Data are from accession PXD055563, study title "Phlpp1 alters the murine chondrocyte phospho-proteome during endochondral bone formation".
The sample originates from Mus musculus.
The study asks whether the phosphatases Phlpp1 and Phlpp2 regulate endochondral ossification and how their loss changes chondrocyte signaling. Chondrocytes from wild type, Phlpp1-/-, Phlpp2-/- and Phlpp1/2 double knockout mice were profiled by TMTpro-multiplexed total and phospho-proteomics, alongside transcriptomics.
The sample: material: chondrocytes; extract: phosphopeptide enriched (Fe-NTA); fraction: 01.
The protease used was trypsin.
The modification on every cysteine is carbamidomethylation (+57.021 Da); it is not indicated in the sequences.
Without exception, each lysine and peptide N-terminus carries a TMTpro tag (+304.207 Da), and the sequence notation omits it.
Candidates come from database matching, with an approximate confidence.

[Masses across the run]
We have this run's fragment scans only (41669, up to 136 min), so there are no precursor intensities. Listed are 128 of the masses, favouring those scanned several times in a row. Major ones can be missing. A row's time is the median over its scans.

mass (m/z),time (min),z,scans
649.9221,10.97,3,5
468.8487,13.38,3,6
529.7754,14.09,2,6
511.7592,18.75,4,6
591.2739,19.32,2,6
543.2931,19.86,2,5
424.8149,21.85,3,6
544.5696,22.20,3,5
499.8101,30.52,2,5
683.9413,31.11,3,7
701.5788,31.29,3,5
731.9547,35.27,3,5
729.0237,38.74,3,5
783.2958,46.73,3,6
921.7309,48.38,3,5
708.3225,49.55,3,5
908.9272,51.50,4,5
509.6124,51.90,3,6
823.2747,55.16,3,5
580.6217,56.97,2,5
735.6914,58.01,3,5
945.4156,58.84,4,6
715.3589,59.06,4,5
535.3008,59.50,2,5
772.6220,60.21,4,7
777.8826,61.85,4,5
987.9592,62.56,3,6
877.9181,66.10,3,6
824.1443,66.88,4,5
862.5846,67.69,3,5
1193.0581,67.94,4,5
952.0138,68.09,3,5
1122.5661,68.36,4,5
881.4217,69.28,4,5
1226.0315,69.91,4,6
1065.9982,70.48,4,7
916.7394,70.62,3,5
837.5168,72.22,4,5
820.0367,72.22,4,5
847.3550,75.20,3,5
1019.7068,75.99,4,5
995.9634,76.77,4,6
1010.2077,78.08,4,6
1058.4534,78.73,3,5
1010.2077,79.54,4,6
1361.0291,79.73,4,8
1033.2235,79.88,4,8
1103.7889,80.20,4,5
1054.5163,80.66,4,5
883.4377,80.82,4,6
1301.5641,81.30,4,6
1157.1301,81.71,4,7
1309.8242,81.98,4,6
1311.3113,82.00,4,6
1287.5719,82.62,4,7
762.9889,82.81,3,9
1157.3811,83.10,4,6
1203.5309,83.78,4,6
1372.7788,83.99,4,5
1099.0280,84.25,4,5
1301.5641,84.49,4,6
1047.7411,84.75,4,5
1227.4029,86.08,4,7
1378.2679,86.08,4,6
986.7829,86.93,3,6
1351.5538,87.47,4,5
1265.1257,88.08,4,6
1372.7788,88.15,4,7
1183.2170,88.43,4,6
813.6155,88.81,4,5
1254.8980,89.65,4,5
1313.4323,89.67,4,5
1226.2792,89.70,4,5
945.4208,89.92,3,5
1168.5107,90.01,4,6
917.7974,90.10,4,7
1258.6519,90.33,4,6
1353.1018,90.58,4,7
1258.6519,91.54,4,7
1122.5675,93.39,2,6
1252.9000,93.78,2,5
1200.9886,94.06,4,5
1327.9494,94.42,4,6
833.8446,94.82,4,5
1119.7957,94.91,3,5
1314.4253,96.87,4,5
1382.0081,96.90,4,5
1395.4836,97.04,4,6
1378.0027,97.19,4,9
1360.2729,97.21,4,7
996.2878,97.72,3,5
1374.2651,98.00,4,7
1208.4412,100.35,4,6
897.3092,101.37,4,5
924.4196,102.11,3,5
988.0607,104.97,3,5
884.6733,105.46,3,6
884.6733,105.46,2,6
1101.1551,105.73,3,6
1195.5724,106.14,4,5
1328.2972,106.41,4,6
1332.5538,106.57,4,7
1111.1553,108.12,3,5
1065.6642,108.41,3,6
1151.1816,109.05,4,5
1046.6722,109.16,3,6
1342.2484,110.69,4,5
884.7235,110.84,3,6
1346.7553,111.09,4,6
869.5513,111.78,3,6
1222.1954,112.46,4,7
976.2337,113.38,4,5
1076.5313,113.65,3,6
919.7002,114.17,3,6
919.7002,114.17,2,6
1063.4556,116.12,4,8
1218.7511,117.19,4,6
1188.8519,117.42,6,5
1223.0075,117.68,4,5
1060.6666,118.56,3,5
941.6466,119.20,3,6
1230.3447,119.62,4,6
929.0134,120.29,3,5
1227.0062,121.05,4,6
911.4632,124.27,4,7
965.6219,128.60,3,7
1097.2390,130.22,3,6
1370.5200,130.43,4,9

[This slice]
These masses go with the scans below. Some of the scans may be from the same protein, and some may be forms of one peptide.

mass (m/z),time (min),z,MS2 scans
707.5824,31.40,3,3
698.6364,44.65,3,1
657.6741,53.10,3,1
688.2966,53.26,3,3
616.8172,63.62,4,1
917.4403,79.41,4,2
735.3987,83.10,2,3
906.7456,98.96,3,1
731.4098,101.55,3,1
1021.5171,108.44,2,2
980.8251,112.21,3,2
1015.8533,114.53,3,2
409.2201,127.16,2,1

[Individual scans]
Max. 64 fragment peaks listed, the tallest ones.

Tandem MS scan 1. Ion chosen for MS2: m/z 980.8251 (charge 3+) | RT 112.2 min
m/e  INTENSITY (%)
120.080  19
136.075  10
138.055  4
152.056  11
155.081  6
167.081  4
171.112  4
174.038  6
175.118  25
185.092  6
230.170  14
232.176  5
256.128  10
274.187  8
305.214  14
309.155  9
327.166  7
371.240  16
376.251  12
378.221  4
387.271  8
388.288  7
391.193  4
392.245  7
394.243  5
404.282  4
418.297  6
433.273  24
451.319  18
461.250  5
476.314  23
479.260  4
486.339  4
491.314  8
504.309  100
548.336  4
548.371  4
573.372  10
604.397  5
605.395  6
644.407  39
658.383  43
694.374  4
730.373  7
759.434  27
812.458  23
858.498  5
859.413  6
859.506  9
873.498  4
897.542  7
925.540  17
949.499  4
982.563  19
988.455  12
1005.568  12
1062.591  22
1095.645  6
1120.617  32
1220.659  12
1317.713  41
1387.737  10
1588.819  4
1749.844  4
Interpreted peaks:
mz,ion
120.08,Imm-F
155.08,internal-PG
171.11,internal-GL
175.12,y1
256.13,internal-PTG
274.19,y2
305.21,whole tag
309.16,internal-PGPG
376.25,b1
387.27,y3
433.27,b2
476.31,a3
479.26,internal-PGPGLG
486.34,y4
504.31,b3
573.37,y5
644.41,y6
658.38,b5
759.43,y7
812.46,b7
858.50,y8
897.54,a8
925.54,b8
982.56,b9
1005.57,y9
1062.59,y10
1095.65,b10
1220.66,y12
1317.71,y13
Best hit: AGAPGPGLGICSNS[Phospho]PTGGFVDASVLVR
Est. probability: 80%
Close rivals: AGAPGPGLGICS[Phospho]NSPTGGFVDASVLVR, probability 20%
The doubt is over which residue is modified.

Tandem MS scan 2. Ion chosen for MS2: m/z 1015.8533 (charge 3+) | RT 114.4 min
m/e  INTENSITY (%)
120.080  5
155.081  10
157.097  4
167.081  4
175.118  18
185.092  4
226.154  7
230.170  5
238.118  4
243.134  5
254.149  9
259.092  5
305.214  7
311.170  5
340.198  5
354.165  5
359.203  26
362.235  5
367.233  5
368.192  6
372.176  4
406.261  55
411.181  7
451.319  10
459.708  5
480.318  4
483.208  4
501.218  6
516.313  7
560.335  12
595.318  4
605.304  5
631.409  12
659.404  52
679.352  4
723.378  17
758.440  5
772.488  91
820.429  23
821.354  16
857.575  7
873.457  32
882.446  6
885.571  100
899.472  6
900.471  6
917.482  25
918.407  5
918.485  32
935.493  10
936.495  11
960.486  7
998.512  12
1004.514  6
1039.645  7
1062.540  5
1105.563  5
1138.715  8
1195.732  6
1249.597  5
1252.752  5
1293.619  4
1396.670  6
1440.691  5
Interpreted peaks:
mz,ion
120.08,Imm-F
155.08,internal-PG
157.10,internal-GV
167.08,internal-PS-18
175.12,y1
185.09,internal-PS
254.15,internal-PGV
305.21,whole tag
311.17,internal-PGVG
359.20,y3
367.23,internal-PGVL
368.19,internal-PGVGG
406.26,b1
411.18,y7^2+
459.71,y8^2+
480.32,internal-PGVLL
560.34,b3
631.41,a4
659.40,b4
723.38,y7-98
772.49,b5
820.43,y8-98
821.35,y7
857.58,a6
885.57,b6
917.48,y9-98
918.41,y8
1004.51,y10-98
1039.65,b8
1105.56,y11-98
1138.72,b9
1195.73,b10
1252.75,b11
1293.62,y13-98
1440.69,y14-98
Best hit: TPGVLLPGVGGPSAFGMTSPPPPTS[Phospho]PSR
Est. probability: 90%
Close rivals: TPGVLLPGVGGPSAFGMTSPPPPT[Phospho]SPSR, probability 5%
The doubt is over which residue is modified.

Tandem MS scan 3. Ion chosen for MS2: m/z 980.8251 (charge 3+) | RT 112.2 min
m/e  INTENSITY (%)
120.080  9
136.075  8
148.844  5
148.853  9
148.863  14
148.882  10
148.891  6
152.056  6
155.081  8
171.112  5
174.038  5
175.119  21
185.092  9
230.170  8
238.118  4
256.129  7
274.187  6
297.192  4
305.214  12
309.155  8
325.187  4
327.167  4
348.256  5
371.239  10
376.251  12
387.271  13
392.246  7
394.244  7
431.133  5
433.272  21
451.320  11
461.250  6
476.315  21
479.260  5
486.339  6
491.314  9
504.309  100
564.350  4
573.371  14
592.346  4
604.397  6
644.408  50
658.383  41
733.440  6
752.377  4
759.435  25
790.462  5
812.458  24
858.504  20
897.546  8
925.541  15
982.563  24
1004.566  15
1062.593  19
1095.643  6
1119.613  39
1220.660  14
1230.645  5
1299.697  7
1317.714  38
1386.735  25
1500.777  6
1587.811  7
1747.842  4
Interpreted peaks:
mz,ion
120.08,Imm-F
155.08,internal-PG
171.11,internal-GL
175.12,y1
238.12,internal-PTG-18
256.13,internal-PTG
274.19,y2
305.21,whole tag
309.16,internal-PGPG
325.19,internal-GPGL
348.26,a1
376.25,b1
387.27,y3
433.27,b2
476.32,a3
479.26,internal-PGPGLG
486.34,y4
504.31,b3
573.37,y5
644.41,y6
658.38,b5
759.44,y7
812.46,b7
858.50,y8
897.55,a8
925.54,b8
982.56,b9
1062.59,y10
1095.64,b10
1119.61,y11
1220.66,y12
1299.70,y13-18
1317.71,y13
1386.74,y14-98
1500.78,y15-98
1587.81,y16-98
1747.84,y17-98
Best hit: AGAPGPGLGICSNS[Phospho]PTGGFVDASVLVR
Est. probability: 98%

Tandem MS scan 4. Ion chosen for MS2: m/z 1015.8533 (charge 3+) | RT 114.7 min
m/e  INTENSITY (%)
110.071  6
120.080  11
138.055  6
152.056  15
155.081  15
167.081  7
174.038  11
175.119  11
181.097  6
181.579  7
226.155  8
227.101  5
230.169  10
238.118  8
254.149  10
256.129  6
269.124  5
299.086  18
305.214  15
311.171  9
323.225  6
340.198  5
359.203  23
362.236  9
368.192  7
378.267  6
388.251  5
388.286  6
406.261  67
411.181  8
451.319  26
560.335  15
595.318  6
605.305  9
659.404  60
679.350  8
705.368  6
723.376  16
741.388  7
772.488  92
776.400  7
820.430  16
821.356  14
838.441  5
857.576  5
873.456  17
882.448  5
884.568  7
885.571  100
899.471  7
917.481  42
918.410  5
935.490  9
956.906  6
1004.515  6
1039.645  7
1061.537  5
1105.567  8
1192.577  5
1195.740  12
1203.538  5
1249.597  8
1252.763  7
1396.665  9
Same precursor as scan 2 and at about the same time. Shared peaks include scan 2's b8, b10, b11, y1, y3, y7, y7^2+ and y8.
Interpreted peaks:
mz,ion
120.08,Imm-F
155.08,internal-PG
175.12,y1
238.12,internal-PSA-18
254.15,internal-PGV
256.13,internal-PSA
305.21,whole tag
311.17,internal-PGVG
359.20,y3
368.19,internal-PGVGG
378.27,a1
406.26,b1
411.18,y7^2+
560.34,b3
659.40,b4
723.38,y7-98
772.49,b5
820.43,y8-98
821.36,y7
857.58,a6
885.57,b6
917.48,y9-98
918.41,y8
1004.52,y10-98
1039.65,b8
1105.57,y11-98
1195.74,b10
1203.54,y11
1252.76,b11
Best hit: TPGVLLPGVGGPSAFGMTSPPPPTS[Phospho]PSR
Est. probability: 90%
Close rivals: TPGVLLPGVGGPSAFGMTSPPPPT[Phospho]SPSR, probability 5%
The doubt is over which residue is modified.

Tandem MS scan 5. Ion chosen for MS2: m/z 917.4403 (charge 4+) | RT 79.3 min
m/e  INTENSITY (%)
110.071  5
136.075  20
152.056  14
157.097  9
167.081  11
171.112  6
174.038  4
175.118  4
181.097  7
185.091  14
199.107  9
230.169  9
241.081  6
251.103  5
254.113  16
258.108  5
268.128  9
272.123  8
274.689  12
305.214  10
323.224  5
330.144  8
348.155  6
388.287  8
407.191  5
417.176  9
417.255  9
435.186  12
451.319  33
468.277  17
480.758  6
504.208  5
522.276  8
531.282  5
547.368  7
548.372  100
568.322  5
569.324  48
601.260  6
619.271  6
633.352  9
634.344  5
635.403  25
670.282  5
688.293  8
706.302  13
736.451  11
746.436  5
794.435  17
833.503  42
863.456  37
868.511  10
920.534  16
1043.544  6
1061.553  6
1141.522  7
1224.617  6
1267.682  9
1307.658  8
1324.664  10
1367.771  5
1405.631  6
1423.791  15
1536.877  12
Interpreted peaks:
mz,ion
136.08,Imm-Y
157.10,internal-PS-28
167.08,internal-PS-18
171.11,internal-TP-28
181.10,internal-TP-18
185.09,internal-PS
199.11,internal-TP
251.10,internal-SY
254.11,internal-PSS-18
272.12,internal-PSS
274.69,y2^2+
305.21,whole tag
330.14,internal-PSY-18
348.16,internal-PSY
417.26,y5^2+
435.19,internal-SPSY
451.32,y1
468.28,b1
548.37,y2
569.32,b2
619.27,internal-PSSPSY
634.34,y9^2+
635.40,y3
736.45,y4
794.44,b4
833.50,y5
863.46,b5-98
920.53,y6
1061.55,b7-98
1141.52,b7-18
1224.62,b8-98
1267.68,y9
1405.63,b9-18
Best hit: YTPQS[Phospho]PTYTPSSPSYSPSSPSYSPTSPK
Est. probability: 90%

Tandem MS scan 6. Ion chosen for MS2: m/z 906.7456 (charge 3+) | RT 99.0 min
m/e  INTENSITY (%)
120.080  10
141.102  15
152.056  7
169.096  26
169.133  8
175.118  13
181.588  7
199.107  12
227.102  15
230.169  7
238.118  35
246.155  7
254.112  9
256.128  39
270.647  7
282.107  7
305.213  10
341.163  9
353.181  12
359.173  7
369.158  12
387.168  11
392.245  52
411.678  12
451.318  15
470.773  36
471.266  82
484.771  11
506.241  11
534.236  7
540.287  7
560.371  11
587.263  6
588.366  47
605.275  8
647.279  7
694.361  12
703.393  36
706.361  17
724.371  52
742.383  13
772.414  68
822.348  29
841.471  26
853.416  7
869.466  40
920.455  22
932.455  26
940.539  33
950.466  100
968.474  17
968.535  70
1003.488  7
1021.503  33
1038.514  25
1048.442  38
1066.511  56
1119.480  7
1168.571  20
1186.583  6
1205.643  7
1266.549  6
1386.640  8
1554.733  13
Interpreted peaks:
mz,ion
120.08,Imm-F
141.10,internal-PA-28
169.10,internal-PA
175.12,y1
199.11,internal-PE-28
227.10,internal-PE
238.12,internal-PAS-18
246.16,y2
256.13,internal-PAS
270.65,y6-98^2+
305.21,whole tag
387.17,internal-PASM
392.25,b1
411.68,y8^2+
471.27,y5
534.24,internal-PASMF
540.29,y6-98
560.37,a3
588.37,b3
605.28,internal-PASMFA
703.39,b4
724.37,y8-98
772.41,b5-98
822.35,y8
853.42,y9-98
869.47,b6-98
950.47,y10-98
968.54,b7-98
1021.50,y11-98
1038.51,a7
1048.44,y10
1066.51,b7
1119.48,y11
1168.57,y12-98
1266.55,y12
1386.64,y14-98
1554.73,y16-98
Best hit: SPVDS[Phospho]PVPASMFAPEPSS[Phospho]PGAAR
Est. probability: 95%

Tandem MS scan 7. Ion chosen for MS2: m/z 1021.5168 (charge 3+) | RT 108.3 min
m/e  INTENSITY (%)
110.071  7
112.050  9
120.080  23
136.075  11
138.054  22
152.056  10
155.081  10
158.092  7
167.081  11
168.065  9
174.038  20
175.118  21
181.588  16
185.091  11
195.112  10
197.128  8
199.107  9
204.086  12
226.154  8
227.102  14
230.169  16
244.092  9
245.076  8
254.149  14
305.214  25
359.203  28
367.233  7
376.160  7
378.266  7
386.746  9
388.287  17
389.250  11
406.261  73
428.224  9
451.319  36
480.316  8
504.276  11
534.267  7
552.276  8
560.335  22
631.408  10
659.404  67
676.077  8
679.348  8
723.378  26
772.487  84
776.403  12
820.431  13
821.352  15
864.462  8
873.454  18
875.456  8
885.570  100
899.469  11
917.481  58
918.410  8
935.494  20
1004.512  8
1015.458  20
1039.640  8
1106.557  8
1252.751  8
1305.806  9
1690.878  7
Interpreted peaks:
mz,ion
120.08,Imm-F
155.08,internal-PG
158.09,y1-17
167.08,internal-PS-18
175.12,y1
185.09,internal-PS
195.11,internal-PP
199.11,internal-PT
254.15,internal-PGV
305.21,whole tag
359.20,y3
367.23,internal-PGVL
378.27,a1
406.26,b1
428.22,y4-98
480.32,internal-PGVLL
560.34,b3
631.41,a4
659.40,b4
723.38,y7-98
772.49,b5
820.43,y8-98
821.35,y7
885.57,b6
917.48,y9-98
918.41,y8
1004.51,y10-98
1015.46,y9
1039.64,b8
1252.75,b11
Best hit: TPGVLLPGVGGPSAFGM[Oxidation]TSPPPPTS[Phospho]PSR isolated at M+1
Est. probability: 98%

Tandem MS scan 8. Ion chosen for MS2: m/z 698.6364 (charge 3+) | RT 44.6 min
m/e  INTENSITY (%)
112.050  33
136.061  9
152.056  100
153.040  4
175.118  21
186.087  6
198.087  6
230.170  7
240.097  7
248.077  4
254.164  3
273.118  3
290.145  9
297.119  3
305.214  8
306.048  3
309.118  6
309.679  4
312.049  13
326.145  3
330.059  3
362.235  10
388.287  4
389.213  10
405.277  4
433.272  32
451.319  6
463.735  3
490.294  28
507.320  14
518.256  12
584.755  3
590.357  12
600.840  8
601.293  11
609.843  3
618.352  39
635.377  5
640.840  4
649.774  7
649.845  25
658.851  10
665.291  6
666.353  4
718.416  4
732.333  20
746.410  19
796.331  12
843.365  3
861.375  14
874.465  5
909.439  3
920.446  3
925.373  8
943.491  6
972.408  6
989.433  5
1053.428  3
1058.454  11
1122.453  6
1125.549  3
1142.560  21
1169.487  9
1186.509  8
Interpreted peaks:
mz,ion
175.12,y1
273.12,y2-17
290.15,y2
305.21,whole tag
362.24,b1
389.21,y3
405.28,a2
433.27,b2
490.29,b3
518.26,y4
590.36,a4
601.29,y5-64
618.35,b4
665.29,y5
718.42,a5
732.33,y6-64
746.41,b5
796.33,y6
861.38,y7-64
874.47,b6
925.37,y7
943.49,b7-98
989.43,y8-64
1053.43,y8
1122.45,y9-98
Best hit: GAGQQQS[Phospho]QEMM[Oxidation]EVDR
Est. probability: 95%

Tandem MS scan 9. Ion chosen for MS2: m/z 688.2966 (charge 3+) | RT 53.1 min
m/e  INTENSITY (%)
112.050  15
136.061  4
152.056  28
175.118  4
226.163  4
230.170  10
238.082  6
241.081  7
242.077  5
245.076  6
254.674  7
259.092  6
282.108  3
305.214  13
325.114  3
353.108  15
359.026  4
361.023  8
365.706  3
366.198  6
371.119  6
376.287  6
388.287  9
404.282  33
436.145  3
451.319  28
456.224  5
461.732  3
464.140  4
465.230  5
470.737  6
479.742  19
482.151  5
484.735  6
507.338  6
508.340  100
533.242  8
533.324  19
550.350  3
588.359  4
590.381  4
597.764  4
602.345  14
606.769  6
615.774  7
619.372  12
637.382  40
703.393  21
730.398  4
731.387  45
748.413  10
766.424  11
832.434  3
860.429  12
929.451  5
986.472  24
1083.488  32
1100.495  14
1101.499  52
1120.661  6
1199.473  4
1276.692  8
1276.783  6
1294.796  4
Interpreted peaks:
mz,ion
226.16,y1^2+
241.08,internal-EE-18
245.08,internal-DE
254.67,y2^2+
259.09,internal-EE
305.21,whole tag
376.29,a1
404.28,b1
451.32,y1
508.34,y2
533.32,b2
602.35,b3-98
619.37,y3-18
637.38,y3
731.39,b4-98
748.41,y4-18
766.42,y4
860.43,b5-98
1199.47,b8-98
Best hit: VES[Phospho]EES[Phospho]GDEEGK
Est. probability: 99%

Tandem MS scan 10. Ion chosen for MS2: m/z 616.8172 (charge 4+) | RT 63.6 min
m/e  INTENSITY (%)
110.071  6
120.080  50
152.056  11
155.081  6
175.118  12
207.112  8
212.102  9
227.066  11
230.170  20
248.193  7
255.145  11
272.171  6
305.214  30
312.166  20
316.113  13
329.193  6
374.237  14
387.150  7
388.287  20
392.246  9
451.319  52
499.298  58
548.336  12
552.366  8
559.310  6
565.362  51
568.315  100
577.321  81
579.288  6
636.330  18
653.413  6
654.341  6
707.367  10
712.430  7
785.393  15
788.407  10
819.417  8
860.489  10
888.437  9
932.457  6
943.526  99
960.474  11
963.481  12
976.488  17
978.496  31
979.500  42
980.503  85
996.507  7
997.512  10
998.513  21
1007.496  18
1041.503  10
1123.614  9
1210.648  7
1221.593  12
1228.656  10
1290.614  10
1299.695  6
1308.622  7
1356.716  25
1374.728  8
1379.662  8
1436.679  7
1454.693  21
Interpreted peaks:
mz,ion
120.08,Imm-F
305.21,whole tag
451.32,y1
548.34,y2-17
565.36,y2
712.43,y3
860.49,b5
943.53,b6-98
1041.50,b6
1221.59,b8-18
1228.66,b9-98
1299.70,b10-98
1308.62,b9-18
1356.72,b11-98
1379.66,b10-18
1436.68,b11-18
1454.69,b11
Best hit: NIGRDT[Phospho]PTSAGPNSFNK
Est. probability: 98%

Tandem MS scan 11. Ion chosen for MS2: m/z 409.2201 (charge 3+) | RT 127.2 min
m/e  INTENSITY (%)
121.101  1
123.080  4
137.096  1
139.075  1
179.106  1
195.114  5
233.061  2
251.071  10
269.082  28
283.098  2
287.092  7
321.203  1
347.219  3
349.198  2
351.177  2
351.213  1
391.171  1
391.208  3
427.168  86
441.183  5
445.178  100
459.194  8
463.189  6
Interpreted peaks: none made
Best hit: no reliable match

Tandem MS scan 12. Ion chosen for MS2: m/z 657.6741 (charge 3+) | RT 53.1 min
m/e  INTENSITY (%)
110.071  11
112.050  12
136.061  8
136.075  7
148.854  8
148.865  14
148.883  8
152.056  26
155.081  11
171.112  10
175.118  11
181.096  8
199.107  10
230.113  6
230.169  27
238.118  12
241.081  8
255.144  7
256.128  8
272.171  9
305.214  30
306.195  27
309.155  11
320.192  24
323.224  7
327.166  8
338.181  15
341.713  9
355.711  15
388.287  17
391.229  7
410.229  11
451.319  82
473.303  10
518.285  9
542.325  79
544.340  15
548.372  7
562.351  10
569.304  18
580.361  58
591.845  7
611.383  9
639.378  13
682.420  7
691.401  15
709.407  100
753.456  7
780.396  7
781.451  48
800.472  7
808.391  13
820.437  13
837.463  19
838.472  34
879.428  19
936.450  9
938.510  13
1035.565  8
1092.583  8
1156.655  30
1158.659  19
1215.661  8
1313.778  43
Interpreted peaks:
mz,ion
155.08,internal-GP
171.11,internal-PT-28
181.10,internal-PT-18
199.11,internal-PT
230.11,internal-TQ
238.12,internal-GPT-18
256.13,internal-GPT
305.21,whole tag
309.16,internal-PTQ-18
327.17,internal-PTQ
410.23,y4-18^2+
451.32,y1
473.30,b2
518.29,y6^2+
542.33,b3-98
562.35,y2-18
580.36,y2
639.38,b4-98
709.41,y3
780.40,a5
781.45,b6-98
808.39,b5
820.44,y4-17
837.46,y4
838.47,b7-98
879.43,b6
936.45,b7
938.51,y5
1035.57,y6
1092.58,y7
Best hit: PAS[Phospho]PAAGPTQEEK
Est. probability: 99%

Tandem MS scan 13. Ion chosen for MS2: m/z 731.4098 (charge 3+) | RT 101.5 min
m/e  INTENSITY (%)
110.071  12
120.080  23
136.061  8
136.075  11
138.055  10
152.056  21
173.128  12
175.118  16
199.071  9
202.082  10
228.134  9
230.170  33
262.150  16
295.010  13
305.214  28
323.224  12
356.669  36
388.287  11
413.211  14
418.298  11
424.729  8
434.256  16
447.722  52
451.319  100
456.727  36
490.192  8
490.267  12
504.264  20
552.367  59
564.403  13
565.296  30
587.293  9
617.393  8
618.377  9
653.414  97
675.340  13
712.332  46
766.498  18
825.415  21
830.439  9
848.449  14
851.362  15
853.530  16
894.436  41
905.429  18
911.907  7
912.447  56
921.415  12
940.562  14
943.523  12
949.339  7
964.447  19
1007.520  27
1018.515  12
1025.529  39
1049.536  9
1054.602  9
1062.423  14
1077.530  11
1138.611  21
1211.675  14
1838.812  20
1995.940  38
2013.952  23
Interpreted peaks:
mz,ion
202.08,internal-NS
228.13,internal-IN
305.21,whole tag
434.26,b1
451.32,y1
552.37,y2
565.30,b2
653.41,y3
712.33,b3
766.50,y4
825.42,b4
848.45,b5-64
853.53,y5
894.44,b5-18
912.45,b5
940.56,y6
1007.52,b6-18
1025.53,b6
1054.60,y7
1138.61,b7
Best hit: EMM[Oxidation]LSIINSSITTK
Est. probability: 98%

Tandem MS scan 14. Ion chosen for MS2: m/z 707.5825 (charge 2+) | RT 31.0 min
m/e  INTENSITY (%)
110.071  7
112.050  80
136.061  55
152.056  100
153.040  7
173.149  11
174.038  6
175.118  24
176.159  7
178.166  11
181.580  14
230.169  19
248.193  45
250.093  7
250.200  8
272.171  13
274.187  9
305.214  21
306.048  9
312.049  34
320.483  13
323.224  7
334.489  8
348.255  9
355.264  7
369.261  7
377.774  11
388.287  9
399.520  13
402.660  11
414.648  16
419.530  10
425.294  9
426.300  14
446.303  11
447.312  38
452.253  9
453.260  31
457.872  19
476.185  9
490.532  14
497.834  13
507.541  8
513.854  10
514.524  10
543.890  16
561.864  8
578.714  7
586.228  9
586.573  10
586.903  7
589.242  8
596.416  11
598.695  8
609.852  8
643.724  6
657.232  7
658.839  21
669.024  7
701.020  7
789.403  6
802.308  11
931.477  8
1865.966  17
Interpreted peaks: none made
Best hit: no peptide assigned

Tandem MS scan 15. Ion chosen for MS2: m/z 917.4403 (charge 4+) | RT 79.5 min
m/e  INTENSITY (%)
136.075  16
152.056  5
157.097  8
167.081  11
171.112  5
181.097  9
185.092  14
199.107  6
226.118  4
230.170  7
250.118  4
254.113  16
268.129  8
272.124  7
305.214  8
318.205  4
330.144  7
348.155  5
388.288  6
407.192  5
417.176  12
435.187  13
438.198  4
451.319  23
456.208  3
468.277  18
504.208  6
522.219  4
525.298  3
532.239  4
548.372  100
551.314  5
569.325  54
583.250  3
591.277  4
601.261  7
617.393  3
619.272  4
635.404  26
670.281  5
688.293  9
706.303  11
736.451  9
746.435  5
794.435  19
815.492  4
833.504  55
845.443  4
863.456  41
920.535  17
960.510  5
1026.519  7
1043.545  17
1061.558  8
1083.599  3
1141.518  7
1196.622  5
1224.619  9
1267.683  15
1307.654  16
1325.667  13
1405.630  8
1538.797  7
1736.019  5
Same precursor as scan 5 and at about the same time. Recurring here: scan 5's b4, y1, y2, y3, y4, y5, y6 and y9.
Interpreted peaks:
mz,ion
136.08,Imm-Y
157.10,internal-PS-28
167.08,internal-PS-18
171.11,internal-TP-28
181.10,internal-TP-18
185.09,internal-PS
199.11,internal-TP
226.12,internal-PQ
254.11,internal-PSS-18
272.12,internal-PSS
305.21,whole tag
318.21,y3^2+
330.14,internal-PSY-18
348.16,internal-PSY
435.19,internal-SPSY
451.32,y1
456.21,internal-PSSPS
468.28,b1
532.24,internal-PSYSP
548.37,y2
551.31,b2-18
569.33,b2
617.39,y3-18
619.27,internal-PSSPSY
635.40,y3
736.45,y4
794.44,b4
815.49,y5-18
833.50,y5
863.46,b5-98
920.54,y6
960.51,b6-98
1061.56,b7-98
1083.60,y7
1141.52,b7-18
1224.62,b8-98
1267.68,y9
1325.67,b9-98
1405.63,b9-18
1538.80,y12
Best hit: YTPQS[Phospho]PTYTPSSPSYSPSSPSYSPTSPK
Est. probability: 98%

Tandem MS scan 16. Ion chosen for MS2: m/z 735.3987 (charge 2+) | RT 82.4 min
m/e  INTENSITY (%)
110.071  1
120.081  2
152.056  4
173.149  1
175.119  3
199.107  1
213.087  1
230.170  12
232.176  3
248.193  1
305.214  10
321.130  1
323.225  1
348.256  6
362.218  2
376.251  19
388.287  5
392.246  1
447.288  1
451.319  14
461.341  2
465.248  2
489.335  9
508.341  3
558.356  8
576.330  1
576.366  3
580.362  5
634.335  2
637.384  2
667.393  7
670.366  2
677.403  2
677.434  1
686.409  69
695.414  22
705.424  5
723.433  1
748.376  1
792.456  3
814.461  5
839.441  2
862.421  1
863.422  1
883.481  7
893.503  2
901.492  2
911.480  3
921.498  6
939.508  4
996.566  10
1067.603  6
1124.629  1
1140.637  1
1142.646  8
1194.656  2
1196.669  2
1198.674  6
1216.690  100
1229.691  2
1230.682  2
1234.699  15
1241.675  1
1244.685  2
Interpreted peaks:
mz,ion
120.08,Imm-F
305.21,whole tag
348.26,a1
376.25,b1
451.32,y1
461.34,a2
489.34,b2
558.36,b3-98
580.36,y2
667.39,y3
686.41,precursor-98^2+
705.42,b4-98
792.46,b5-98
814.46,y4
883.48,y5-98
921.50,b6-98
996.57,y6-98
Best hit: ALS[Phospho]FSEK
Est. probability: 98%

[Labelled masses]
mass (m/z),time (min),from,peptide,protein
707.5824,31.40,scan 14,no label,-
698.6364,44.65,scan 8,GAGQQQS[Phospho]QEMM[Oxidation]EVDR,Ppp1r7
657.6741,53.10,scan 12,PAS[Phospho]PAAGPTQEEK,Ep400
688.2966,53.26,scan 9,VES[Phospho]EES[Phospho]GDEEGK,Ppp1r7
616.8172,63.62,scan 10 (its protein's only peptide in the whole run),NIGRDT[Phospho]PTSAGPNSFNK,Pcnp (rests on one peptide)
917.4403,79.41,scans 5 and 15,YTPQS[Phospho]PTYTPSSPSYSPSSPSYSPTSPK,Polr2a
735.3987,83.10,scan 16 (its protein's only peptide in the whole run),ALS[Phospho]FSEK,Mns1 (rests on one peptide)
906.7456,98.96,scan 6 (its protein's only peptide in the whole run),SPVDS[Phospho]PVPASMFAPEPSS[Phospho]PGAAR,Gtpbp1 (rests on one peptide)
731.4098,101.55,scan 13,EMM[Oxidation]LSIINSSITTK,Cct3
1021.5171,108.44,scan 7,TPGVLLPGVGGPSAFGM[Oxidation]TSPPPPTS[Phospho]PSR isolated at M+1,Ep400
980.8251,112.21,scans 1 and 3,AGAPGPGLGICSNS[Phospho]PTGGFVDASVLVR,Ep400
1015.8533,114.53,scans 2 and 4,TPGVLLPGVGGPSAFGMTSPPPPTS[Phospho]PSR (site uncertain),Ep400
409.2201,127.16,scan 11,no label,-

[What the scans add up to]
- Scans 1, 2, 3, 4, 7 and 12: 3 peptides of E1A-binding protein p400 (Ep400, Q8CHI8). These scans cover residues 151-177, 297-324 and 1648-1660 of its 3072 residues.
- Scans 8 and 9: 2 peptides of Protein phosphatase 1 regulatory subunit 7 (Ppp1r7, Q3UM45). These scans cover residues 6-20 and 22-33 of its 361 residues.